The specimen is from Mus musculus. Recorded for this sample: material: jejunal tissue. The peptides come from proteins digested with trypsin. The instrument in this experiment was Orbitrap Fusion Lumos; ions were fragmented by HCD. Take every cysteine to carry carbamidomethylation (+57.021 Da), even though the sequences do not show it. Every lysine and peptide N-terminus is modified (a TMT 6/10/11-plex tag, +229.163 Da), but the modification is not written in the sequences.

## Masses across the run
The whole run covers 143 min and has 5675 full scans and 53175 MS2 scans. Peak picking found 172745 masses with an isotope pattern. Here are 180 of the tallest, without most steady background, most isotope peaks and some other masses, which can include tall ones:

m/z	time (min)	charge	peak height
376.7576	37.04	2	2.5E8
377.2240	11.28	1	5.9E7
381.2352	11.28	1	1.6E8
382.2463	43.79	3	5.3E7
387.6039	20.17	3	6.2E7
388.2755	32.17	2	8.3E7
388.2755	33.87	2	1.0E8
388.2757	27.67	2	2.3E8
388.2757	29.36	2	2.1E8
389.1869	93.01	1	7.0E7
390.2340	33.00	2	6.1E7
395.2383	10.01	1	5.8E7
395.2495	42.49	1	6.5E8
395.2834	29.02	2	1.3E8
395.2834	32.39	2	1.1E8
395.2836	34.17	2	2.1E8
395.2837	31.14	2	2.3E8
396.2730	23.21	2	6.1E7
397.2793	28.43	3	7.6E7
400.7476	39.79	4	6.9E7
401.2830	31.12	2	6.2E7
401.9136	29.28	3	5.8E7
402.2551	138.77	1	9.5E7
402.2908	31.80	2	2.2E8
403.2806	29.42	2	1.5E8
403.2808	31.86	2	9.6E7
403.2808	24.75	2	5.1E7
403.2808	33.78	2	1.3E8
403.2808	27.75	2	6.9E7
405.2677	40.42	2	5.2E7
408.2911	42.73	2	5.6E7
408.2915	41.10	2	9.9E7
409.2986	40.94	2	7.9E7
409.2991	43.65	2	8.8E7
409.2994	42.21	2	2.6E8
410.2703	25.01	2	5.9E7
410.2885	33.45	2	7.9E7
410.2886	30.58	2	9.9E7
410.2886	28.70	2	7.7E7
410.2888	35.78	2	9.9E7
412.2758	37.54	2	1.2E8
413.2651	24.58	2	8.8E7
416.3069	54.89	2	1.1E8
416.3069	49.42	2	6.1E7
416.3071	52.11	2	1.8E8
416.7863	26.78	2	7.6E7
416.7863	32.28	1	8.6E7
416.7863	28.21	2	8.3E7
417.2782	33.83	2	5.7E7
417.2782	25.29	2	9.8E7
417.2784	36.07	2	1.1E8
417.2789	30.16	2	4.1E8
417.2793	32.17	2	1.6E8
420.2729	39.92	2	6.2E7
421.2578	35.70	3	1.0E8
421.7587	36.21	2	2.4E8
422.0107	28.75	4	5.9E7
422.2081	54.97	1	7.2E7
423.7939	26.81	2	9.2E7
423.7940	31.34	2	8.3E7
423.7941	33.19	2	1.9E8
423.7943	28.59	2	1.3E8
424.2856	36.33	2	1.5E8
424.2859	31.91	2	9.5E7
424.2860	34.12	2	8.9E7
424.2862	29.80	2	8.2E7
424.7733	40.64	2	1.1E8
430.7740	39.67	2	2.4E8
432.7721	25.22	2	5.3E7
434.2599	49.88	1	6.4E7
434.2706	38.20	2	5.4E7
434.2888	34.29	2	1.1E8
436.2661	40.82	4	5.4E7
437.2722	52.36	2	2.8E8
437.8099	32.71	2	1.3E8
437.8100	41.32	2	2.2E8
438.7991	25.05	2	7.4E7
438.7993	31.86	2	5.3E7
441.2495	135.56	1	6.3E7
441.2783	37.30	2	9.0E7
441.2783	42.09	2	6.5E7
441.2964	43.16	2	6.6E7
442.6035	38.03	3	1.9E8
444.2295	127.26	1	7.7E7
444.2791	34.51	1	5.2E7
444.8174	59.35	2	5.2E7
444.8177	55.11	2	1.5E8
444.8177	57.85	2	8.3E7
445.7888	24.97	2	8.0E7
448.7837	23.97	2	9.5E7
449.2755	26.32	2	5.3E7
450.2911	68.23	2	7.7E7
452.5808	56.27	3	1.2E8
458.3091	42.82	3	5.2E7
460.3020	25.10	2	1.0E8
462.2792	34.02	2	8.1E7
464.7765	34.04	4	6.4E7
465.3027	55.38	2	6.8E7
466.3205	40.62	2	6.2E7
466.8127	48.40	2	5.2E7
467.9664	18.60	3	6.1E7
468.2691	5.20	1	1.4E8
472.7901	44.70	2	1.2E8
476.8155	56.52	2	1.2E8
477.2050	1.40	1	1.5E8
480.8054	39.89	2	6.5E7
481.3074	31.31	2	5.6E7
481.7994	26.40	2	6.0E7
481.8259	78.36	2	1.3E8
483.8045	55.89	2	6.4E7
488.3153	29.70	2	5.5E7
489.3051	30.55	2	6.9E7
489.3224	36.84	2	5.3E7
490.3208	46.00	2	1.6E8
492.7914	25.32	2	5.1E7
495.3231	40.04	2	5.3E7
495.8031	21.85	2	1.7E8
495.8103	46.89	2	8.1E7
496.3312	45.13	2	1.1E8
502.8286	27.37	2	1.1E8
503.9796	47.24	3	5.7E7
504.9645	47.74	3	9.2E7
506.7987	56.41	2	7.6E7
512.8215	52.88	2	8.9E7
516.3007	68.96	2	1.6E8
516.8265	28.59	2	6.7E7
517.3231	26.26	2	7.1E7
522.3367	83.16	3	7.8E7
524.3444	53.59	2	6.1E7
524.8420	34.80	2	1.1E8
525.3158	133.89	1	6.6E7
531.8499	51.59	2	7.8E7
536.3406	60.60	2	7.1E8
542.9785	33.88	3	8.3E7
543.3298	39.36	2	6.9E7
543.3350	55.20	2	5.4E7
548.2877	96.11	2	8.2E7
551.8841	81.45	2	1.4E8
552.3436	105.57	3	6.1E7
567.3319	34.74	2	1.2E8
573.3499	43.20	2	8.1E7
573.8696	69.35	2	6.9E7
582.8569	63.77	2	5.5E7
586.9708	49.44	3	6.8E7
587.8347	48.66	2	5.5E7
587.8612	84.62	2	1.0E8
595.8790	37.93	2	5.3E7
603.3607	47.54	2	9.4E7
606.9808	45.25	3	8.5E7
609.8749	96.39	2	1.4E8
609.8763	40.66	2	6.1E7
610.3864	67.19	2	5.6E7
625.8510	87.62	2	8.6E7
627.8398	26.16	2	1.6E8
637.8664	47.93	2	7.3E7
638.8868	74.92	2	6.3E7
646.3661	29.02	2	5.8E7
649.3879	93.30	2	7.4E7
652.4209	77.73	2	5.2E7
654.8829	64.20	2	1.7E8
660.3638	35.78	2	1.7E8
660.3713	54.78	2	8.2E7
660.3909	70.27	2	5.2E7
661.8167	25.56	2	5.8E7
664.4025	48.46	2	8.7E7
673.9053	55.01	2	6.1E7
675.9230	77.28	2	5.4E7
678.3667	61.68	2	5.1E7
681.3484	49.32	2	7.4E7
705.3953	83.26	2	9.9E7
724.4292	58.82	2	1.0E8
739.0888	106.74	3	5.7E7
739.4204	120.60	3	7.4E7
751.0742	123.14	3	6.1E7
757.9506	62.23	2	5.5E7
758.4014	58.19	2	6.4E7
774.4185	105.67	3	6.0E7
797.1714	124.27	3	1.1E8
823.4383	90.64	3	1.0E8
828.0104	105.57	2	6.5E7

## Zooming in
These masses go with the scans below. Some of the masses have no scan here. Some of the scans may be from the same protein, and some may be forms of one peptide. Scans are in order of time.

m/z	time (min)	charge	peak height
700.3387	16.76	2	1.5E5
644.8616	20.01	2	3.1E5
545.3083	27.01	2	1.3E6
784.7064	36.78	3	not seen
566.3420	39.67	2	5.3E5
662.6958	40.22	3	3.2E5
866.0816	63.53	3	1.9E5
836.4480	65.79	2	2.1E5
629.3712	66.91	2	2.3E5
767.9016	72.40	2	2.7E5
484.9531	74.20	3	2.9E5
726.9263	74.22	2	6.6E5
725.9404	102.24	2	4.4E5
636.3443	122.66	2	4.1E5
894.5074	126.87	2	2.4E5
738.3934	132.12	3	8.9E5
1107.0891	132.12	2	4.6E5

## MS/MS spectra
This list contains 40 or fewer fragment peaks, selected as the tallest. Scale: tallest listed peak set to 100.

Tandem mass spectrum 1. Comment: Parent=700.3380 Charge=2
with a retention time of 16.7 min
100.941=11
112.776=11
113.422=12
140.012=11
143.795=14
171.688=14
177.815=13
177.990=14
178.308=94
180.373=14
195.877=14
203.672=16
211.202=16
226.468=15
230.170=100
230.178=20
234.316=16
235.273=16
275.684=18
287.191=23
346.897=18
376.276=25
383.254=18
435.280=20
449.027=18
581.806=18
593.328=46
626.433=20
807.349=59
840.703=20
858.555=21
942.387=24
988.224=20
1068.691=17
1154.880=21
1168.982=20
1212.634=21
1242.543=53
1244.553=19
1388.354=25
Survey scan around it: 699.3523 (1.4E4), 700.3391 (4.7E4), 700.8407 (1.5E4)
Likeliest peptide: GASSCDGCK
Match confidence: 0.40
Lower-ranked matches: -
From: Hepatocyte nuclear factor 4-alpha (Hnf4a, P49698) (or a close relative), if the peptide is right
Interpreted peaks: whole tag at 230.17 | b1 at 287.19 | y1 at 376.28 | y3 at 593.33 | b6 at 807.35

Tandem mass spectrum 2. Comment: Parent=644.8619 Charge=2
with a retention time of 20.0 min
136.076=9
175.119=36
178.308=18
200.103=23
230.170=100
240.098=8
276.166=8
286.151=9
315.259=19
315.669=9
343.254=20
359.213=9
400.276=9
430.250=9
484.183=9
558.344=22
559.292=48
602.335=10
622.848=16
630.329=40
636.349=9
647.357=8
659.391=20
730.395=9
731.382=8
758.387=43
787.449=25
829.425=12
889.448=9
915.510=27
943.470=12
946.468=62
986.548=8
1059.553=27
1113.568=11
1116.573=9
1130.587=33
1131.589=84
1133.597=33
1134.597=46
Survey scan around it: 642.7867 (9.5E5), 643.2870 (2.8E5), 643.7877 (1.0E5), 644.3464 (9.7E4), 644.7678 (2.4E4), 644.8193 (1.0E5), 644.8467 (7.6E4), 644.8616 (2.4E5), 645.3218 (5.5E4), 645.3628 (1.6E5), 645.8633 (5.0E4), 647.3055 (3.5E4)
Likeliest peptide: IGGTTQQAQR
Match confidence: 0.99
Lower-ranked matches: -
From: Carboxylesterase 1F (Ces1f, Q91WU0)
Interpreted peaks: y1 at 175.12 | whole tag at 230.17 | y2-NH3 at 286.15 | a1 at 315.26 | y5(2+) at 315.67 | b1 at 343.25 | b2 at 400.28 | b4 at 558.34 | y5 at 630.33 | p-NH3(2+) at 636.35 | b5 at 659.39 | y6 at 731.38 | b6 at 787.45 | y8 at 889.45 | b7 at 915.51 | y9 at 946.47 | b8 at 986.55

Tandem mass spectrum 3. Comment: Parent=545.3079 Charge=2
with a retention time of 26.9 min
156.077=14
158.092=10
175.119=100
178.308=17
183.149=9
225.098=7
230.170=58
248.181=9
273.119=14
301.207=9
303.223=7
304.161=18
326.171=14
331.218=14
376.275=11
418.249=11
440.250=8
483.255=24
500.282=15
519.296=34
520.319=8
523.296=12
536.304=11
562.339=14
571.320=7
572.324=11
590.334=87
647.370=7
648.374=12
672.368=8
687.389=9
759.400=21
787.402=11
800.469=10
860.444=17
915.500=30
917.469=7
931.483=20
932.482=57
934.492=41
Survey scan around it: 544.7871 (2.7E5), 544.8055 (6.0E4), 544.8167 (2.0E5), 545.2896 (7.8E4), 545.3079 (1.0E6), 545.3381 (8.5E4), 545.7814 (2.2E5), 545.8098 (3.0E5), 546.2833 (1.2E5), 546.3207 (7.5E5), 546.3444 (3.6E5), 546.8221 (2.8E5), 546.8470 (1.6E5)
Likeliest peptide: TSTAPLDR
Match confidence: 0.99
Lower-ranked matches: -
From: Mitochondrial adenyl nucleotide antiporter SLC25A24 (Slc25a24, Q8BMD8)
Interpreted peaks: y1-NH3 at 158.09 | y1 at 175.12 | whole tag at 230.17 | y2-NH3 at 273.12 | a1 at 303.22 | PLD internal at 326.17 | b1 at 331.22 | b2 at 418.25 | y4-NH3 at 483.26 | y4 at 500.28 | b3 at 519.30 | p-H2O(2+) at 536.30 | a4 at 562.34 | y5 at 571.32 | b4-H2O at 572.32 | b4 at 590.33 | y6 at 672.37 | b5 at 687.39 | y7 at 759.40 | b6 at 800.47 | b7 at 915.50

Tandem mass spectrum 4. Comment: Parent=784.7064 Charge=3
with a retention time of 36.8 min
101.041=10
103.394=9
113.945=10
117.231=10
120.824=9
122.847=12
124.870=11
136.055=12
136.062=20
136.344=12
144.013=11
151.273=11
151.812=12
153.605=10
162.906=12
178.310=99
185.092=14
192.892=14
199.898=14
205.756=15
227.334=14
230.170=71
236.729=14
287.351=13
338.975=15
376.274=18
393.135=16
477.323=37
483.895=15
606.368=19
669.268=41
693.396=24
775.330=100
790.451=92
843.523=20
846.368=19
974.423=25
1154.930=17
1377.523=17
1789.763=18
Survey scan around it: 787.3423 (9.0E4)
Likeliest peptide: DEEGDAQTEETQPSETK
Match confidence: 0.99
Lower-ranked matches: -
From: Eukaryotic translation initiation factor 2 subunit 2 (Eif2s2, Q99L45)
Interpreted peaks: whole tag at 230.17 | y1 at 376.27 | y2 at 477.32 | y3 at 606.37 | y4 at 693.40 | b5 at 775.33 | y5 at 790.45 | b6 at 846.37 | b7 at 974.42

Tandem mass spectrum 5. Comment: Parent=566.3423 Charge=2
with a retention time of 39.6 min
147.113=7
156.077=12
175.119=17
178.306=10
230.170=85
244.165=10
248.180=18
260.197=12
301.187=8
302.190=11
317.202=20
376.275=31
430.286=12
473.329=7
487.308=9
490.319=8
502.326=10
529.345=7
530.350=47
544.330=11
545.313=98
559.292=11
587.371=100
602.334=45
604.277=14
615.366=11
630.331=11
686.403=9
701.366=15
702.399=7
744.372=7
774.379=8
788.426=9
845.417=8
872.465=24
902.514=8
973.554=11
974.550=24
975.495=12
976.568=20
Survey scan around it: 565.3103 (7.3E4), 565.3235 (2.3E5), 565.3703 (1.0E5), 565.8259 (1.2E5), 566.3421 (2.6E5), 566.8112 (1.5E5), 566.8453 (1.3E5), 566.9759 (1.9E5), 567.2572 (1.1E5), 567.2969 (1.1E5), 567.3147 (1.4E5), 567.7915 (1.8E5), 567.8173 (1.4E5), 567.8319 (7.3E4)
Likeliest peptide: GLSDPGK
Match confidence: 0.75
Lower-ranked matches: -
From: Hepatocyte nuclear factor 4-alpha (Hnf4a, P49698), if the peptide is right
Interpreted peaks: whole tag at 230.17 | y1 at 376.28 | b3 at 487.31 | y3 at 530.35 | b4 at 602.33

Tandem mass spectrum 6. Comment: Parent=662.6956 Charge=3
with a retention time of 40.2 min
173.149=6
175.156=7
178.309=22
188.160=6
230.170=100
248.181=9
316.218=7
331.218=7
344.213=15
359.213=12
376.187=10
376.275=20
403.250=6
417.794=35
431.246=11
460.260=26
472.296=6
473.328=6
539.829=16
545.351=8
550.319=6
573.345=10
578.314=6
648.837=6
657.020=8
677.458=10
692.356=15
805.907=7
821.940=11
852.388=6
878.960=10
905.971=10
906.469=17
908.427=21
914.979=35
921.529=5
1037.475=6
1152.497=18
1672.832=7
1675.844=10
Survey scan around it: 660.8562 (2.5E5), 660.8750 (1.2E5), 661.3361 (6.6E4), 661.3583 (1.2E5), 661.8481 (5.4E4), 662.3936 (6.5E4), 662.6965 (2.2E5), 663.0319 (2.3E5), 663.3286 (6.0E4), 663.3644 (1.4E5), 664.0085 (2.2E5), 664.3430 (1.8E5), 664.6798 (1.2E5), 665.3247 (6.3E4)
Likeliest peptide: NSFNTDEDTKK
Match confidence: 0.99
Lower-ranked matches: -
From: UTP--glucose-1-phosphate uridylyltransferase (Ugp2, Q91ZJ5)
Interpreted peaks: whole tag at 230.17 | a1 at 316.22 | b1 at 344.21 | y1 at 376.28 | a2 at 403.25 | y3(2+) at 417.79 | b2 at 431.25 | y5(2+) at 539.83 | a3 at 550.32 | b3 at 578.31 | p-NH3(3+) at 657.02 | b4 at 692.36 | b10(2+) at 805.91 | y10(2+) at 821.94 | b6 at 908.43 | b7 at 1037.48 | b8 at 1152.50

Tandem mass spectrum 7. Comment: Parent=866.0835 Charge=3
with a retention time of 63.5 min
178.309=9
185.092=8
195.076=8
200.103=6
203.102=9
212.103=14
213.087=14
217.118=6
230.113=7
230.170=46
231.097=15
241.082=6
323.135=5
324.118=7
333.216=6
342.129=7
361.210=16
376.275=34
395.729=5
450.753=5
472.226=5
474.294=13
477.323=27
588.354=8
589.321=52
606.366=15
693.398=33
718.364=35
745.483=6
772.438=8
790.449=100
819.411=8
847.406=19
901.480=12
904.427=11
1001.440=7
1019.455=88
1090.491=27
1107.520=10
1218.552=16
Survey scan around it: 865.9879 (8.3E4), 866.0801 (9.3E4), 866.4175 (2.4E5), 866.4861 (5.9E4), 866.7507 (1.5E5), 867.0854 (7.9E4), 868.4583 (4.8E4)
Relative to scan 4, the neutral mass is about 244.13 Da heavier. Recurring here: scan 4's y1, y2, y3, y4 and y5. Moved by the same mass: scan 4's b5 to 1019.46 (b7 here), b6 to 1090.49 (b8 here), b7 to 1218.55 (b9 here).
Likeliest peptide: MLDEEGDAQTEETQPSETK
Match confidence: 0.99
Lower-ranked matches: -
From: Eukaryotic translation initiation factor 2 subunit 2 (Eif2s2, Q99L45)
Interpreted peaks: PS internal at 185.09 | AQ internal at 200.10 | TE-CO internal at 203.10 | QT-H2O internal at 212.10 | TE-H2O internal at 213.09 | QT internal at 230.11 | whole tag at 230.17 | TE internal at 231.10 | a1 at 333.22 | b1 at 361.21 | y1 at 376.28 | y5(2+) at 395.73 | y6-H2O(2+) at 450.75 | b2 at 474.29 | y2 at 477.32 | y3-H2O at 588.35 | b3 at 589.32 | y3 at 606.37 | y4 at 693.40 | b4 at 718.36 | y5-H2O at 772.44 | y5 at 790.45 | a5 at 819.41 | b5 at 847.41 | y6-NH3 at 901.48 | b6 at 904.43 | b7-H2O at 1001.44 | b7 at 1019.46 | b8 at 1090.49 | b9 at 1218.55

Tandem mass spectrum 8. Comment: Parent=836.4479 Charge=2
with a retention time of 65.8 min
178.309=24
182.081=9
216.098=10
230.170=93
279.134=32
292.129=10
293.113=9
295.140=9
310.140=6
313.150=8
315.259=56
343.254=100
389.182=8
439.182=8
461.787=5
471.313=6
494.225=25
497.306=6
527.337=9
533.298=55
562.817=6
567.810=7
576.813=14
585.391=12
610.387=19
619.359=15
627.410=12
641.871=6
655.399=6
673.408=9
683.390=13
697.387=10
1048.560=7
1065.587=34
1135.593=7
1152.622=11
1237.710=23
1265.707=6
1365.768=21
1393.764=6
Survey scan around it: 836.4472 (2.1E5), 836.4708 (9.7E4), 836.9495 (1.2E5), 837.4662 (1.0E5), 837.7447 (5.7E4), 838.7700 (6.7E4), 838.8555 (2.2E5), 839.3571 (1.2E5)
Likeliest peptide: IQRPPEDSIQPY
Match confidence: 0.99
Lower-ranked matches: -
From: UTP--glucose-1-phosphate uridylyltransferase (Ugp2, Q91ZJ5)
Interpreted peaks: y1 at 182.08 | whole tag at 230.17 | y2 at 279.13 | a1 at 315.26 | b1 at 343.25 | y3-H2O at 389.18 | PPED internal at 439.18 | b2 at 471.31 | b7(2+) at 533.30 | b8-H2O(2+) at 567.81 | b8(2+) at 576.81 | b3-NH3 at 610.39 | b3 at 627.41 | b10(2+) at 697.39 | b7-NH3 at 1048.56 | b7 at 1065.59 | b8-NH3 at 1135.59 | b8 at 1152.62 | a9 at 1237.71 | b9 at 1265.71 | a10 at 1365.77 | b10 at 1393.76

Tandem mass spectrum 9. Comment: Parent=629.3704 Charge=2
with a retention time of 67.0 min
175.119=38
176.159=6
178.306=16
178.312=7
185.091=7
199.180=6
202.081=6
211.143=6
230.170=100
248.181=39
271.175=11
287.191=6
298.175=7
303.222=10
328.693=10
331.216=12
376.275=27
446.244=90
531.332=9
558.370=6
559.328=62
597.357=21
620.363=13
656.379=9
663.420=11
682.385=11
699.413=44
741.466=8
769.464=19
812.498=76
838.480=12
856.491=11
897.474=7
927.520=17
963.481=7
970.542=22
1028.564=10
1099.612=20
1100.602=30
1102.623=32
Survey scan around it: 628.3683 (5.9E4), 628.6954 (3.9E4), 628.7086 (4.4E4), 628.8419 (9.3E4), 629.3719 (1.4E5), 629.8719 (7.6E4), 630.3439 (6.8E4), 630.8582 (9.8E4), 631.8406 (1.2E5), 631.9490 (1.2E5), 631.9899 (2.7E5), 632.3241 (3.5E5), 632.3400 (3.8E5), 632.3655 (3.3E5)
Likeliest peptide: TDIPISNIR
Match confidence: 0.99
Lower-ranked matches: -
From: Dihydrolipoyllysine-residue acetyltransferase component of pyruvate dehydrogenase complex, mitochondrial (Dlat, Q8BMF4)
Interpreted peaks: y1 at 175.12 | SN internal at 202.08 | IP internal at 211.14 | whole tag at 230.17 | y2-NH3 at 271.18 | PIS internal at 298.18 | a1 at 303.22 | b1 at 331.22 | b2 at 446.24 | a3 at 531.33 | b3 at 559.33 | p-H2O(2+) at 620.36 | b4 at 656.38 | y6-NH3 at 682.39 | y6 at 699.41 | a5 at 741.47 | b5 at 769.46 | y7 at 812.50 | b6-H2O at 838.48 | b6 at 856.49 | y8 at 927.52 | b7 at 970.54

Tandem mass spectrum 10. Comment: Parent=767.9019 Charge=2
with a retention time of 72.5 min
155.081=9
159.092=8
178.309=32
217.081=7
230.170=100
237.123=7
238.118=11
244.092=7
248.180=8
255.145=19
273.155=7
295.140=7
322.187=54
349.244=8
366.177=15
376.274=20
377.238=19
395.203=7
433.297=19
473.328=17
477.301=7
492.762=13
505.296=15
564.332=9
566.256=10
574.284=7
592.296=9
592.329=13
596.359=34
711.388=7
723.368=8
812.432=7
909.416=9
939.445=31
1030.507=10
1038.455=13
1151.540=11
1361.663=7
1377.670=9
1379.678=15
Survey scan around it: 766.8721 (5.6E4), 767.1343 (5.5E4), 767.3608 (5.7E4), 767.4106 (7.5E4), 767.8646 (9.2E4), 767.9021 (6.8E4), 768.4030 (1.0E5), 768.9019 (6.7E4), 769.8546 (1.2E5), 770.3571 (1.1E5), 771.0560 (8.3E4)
Likeliest peptide: FQSMTDYGK
Match confidence: 0.99
Lower-ranked matches: -
From: Apolipoprotein A-II (Apoa2, P09813)
Interpreted peaks: whole tag at 230.17 | a1 at 349.24 | y1 at 376.27 | b1 at 377.24 | y2 at 433.30 | a2 at 477.30 | b2 at 505.30 | a3 at 564.33 | b3 at 592.33 | y3 at 596.36 | y4 at 711.39 | b4 at 723.37 | y5 at 812.43 | b6 at 939.45 | y7 at 1030.51

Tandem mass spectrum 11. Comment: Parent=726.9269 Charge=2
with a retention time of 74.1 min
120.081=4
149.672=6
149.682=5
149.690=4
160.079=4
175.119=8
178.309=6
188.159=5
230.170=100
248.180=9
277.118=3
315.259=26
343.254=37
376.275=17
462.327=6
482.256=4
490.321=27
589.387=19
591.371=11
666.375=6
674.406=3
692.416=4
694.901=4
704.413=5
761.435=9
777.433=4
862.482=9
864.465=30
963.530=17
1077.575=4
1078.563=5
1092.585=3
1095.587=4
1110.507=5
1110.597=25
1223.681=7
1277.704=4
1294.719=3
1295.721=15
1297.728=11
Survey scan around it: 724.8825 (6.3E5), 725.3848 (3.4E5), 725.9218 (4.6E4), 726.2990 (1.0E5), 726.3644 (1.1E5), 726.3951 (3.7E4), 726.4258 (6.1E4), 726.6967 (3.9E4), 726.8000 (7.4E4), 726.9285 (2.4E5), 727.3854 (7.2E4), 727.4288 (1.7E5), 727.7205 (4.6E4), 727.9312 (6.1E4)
Likeliest peptide: IFTTGDVNK
Match confidence: 0.99
Lower-ranked matches: -
From: Mitochondrial adenyl nucleotide antiporter SLC25A24 (Slc25a24, Q8BMD8)
Interpreted peaks: imm. F at 120.08 | whole tag at 230.17 | a1 at 315.26 | b1 at 343.25 | y1 at 376.28 | a2 at 462.33 | b2 at 490.32 | y3 at 589.39 | b3 at 591.37 | b4-H2O at 674.41 | b4 at 692.42 | y4 at 704.41 | y5 at 761.44 | y6 at 862.48 | b6 at 864.47 | b7 at 963.53 | b8 at 1077.58 | y8-H2O at 1092.59 | y8 at 1110.60

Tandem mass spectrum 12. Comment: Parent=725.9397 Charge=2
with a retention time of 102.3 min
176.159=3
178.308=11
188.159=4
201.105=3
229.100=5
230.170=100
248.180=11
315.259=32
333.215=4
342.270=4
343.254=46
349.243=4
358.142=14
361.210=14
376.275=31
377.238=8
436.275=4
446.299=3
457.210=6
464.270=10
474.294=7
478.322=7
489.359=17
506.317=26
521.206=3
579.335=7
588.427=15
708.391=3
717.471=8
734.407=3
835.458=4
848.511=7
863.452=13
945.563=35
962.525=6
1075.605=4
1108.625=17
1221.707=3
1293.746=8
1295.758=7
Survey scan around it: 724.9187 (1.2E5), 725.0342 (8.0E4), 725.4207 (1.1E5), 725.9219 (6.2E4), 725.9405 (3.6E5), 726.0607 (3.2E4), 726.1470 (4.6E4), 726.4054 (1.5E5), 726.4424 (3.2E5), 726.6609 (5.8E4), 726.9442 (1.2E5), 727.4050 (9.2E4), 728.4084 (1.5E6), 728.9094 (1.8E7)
Likeliest peptide: IYPMEVLK
Match confidence: 0.99
Lower-ranked matches: -
From: Mitochondrial adenyl nucleotide antiporter SLC25A24 (Slc25a24, Q8BMD8) (or a close relative)
Interpreted peaks: PM-CO internal at 201.11 | PM internal at 229.10 | whole tag at 230.17 | a1 at 315.26 | b1 at 343.25 | PME internal at 358.14 | y1 at 376.28 | PMEV internal at 457.21 | a2 at 478.32 | y2 at 489.36 | b2 at 506.32 | YPME internal at 521.21 | y3 at 588.43 | y4 at 717.47 | b4 at 734.41 | a5 at 835.46 | y5 at 848.51 | b5 at 863.45 | y6 at 945.56 | b6 at 962.53 | b7 at 1075.61 | y7 at 1108.63

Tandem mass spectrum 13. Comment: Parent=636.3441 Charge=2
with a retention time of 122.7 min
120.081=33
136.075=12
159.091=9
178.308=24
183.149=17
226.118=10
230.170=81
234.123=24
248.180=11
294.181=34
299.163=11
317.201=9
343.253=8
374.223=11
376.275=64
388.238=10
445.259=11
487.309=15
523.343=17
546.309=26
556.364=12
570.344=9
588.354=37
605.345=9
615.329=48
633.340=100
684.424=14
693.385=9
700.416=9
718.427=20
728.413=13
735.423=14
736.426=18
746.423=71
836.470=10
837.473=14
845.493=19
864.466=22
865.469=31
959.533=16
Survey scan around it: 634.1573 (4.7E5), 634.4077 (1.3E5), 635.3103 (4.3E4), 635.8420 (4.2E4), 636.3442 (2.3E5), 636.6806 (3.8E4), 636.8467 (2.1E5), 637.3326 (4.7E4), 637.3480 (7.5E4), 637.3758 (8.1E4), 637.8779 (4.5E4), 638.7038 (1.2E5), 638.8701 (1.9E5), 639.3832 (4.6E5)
Likeliest peptide: SAGTSLVNFF
Match confidence: 0.99
Lower-ranked matches: -
From: Apolipoprotein A-II (Apoa2, P09813)
Interpreted peaks: imm. F at 120.08 | whole tag at 230.17 | b1 at 317.20 | b2 at 388.24 | b3 at 445.26 | b4 at 546.31 | a5 at 605.35 | b5-H2O at 615.33 | b5 at 633.34 | a6 at 718.43 | b6-H2O at 728.41 | b6 at 746.42 | b7 at 845.49 | b8 at 959.53

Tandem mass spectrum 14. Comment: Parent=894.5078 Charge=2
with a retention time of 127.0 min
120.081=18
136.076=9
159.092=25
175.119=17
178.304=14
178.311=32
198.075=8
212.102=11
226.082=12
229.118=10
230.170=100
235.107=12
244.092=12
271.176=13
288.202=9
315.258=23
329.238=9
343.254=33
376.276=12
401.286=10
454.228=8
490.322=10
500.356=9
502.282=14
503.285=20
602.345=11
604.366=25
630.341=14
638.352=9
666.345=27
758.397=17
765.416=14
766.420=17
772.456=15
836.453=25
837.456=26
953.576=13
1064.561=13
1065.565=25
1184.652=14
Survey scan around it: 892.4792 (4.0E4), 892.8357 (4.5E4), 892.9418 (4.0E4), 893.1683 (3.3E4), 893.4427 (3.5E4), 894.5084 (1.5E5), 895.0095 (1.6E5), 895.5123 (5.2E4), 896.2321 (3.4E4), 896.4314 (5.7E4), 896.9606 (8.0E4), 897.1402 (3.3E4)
Likeliest peptide: LFNPVTDIEEIIR
Match confidence: 0.99
Lower-ranked matches: -
From: Mitochondrial adenyl nucleotide antiporter SLC25A24 (Slc25a24, Q8BMD8)
Interpreted peaks: imm. F at 120.08 | y1 at 175.12 | whole tag at 230.17 | y2-NH3 at 271.18 | y2 at 288.20 | a1 at 315.26 | b1 at 343.25 | y3 at 401.29 | b2 at 490.32 | b3 at 604.37 | y6 at 772.46 | y10 at 1184.65

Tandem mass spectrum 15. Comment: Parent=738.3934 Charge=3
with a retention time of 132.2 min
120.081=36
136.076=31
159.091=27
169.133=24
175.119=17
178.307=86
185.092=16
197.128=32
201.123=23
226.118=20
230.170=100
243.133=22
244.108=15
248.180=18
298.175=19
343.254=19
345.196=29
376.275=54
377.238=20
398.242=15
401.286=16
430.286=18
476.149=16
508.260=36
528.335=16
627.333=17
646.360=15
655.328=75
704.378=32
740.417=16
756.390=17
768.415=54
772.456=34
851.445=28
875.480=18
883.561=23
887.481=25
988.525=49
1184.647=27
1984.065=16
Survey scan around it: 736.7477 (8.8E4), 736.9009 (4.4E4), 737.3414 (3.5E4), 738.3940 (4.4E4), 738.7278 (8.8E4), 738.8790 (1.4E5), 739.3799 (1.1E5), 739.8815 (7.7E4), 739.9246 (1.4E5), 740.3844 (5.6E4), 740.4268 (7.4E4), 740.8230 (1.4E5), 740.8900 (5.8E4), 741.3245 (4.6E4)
Compared with scan 14, this peptide measures about 425.16 Da heavier. Recurring here: scan 14's y1, y3, y6 and y10. Moved by the same mass: scan 14's b1 to 768.42 (b4 here).
Likeliest peptide: DYFLFNPVTDIEEIIR
Match confidence: 0.99
Lower-ranked matches: -
From: Mitochondrial adenyl nucleotide antiporter SLC25A24 (Slc25a24, Q8BMD8)
Interpreted peaks: imm. F at 120.08 | imm. Y at 136.08 | y1 at 175.12 | whole tag at 230.17 | PVT internal at 298.18 | b1 at 345.20 | y3 at 401.29 | b2 at 508.26 | a3 at 627.33 | b3 at 655.33 | a4 at 740.42 | b4 at 768.42 | y6 at 772.46 | y7 at 887.48 | y8 at 988.53 | y10 at 1184.65

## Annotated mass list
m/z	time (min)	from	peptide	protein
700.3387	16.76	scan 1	GASSCDGCK (only a guess)	Hnf4a (or a close relative), if the peptide is right
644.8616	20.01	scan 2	IGGTTQQAQR	Ces1f
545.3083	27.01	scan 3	TSTAPLDR	Slc25a24
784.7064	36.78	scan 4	DEEGDAQTEETQPSETK	Eif2s2
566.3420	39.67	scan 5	GLSDPGK (uncertain)	Hnf4a, if the peptide is right
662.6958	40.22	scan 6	NSFNTDEDTKK	Ugp2
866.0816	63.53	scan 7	MLDEEGDAQTEETQPSETK	Eif2s2
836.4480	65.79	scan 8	IQRPPEDSIQPY	Ugp2
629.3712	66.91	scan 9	TDIPISNIR	Dlat
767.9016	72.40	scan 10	FQSMTDYGK	Apoa2
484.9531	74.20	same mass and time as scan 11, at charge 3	IFTTGDVNK	Slc25a24
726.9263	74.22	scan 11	IFTTGDVNK	Slc25a24
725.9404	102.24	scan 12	IYPMEVLK	Slc25a24 (or a close relative)
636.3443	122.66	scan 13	SAGTSLVNFF	Apoa2
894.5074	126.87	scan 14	LFNPVTDIEEIIR	Slc25a24
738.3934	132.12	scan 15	DYFLFNPVTDIEEIIR	Slc25a24
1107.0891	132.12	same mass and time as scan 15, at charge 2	DYFLFNPVTDIEEIIR	Slc25a24

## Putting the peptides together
- Scans 3, 11, 12, 14 and 15: 5 peptides of Mitochondrial adenyl nucleotide antiporter SLC25A24 (Slc25a24, Q8BMD8). These scans cover residues 63-71, 149-164, 210-217 and 304-311 of its 475 residues. 1 of the peptides could also come from a close relative.
- Scans 4 and 7: 2 peptides of Eukaryotic translation initiation factor 2 subunit 2 (Eif2s2, Q99L45). These scans cover residues 24-42 of its 331 residues.
- Scans 6 and 8: 2 peptides of UTP--glucose-1-phosphate uridylyltransferase (Ugp2, Q91ZJ5). These scans cover residues 78-89 and 163-173 of its 508 residues.
- Scans 10 and 13: 2 peptides of Apolipoprotein A-II (Apoa2, P09813). These scans cover residues 38-46 and 78-87 of its 102 residues.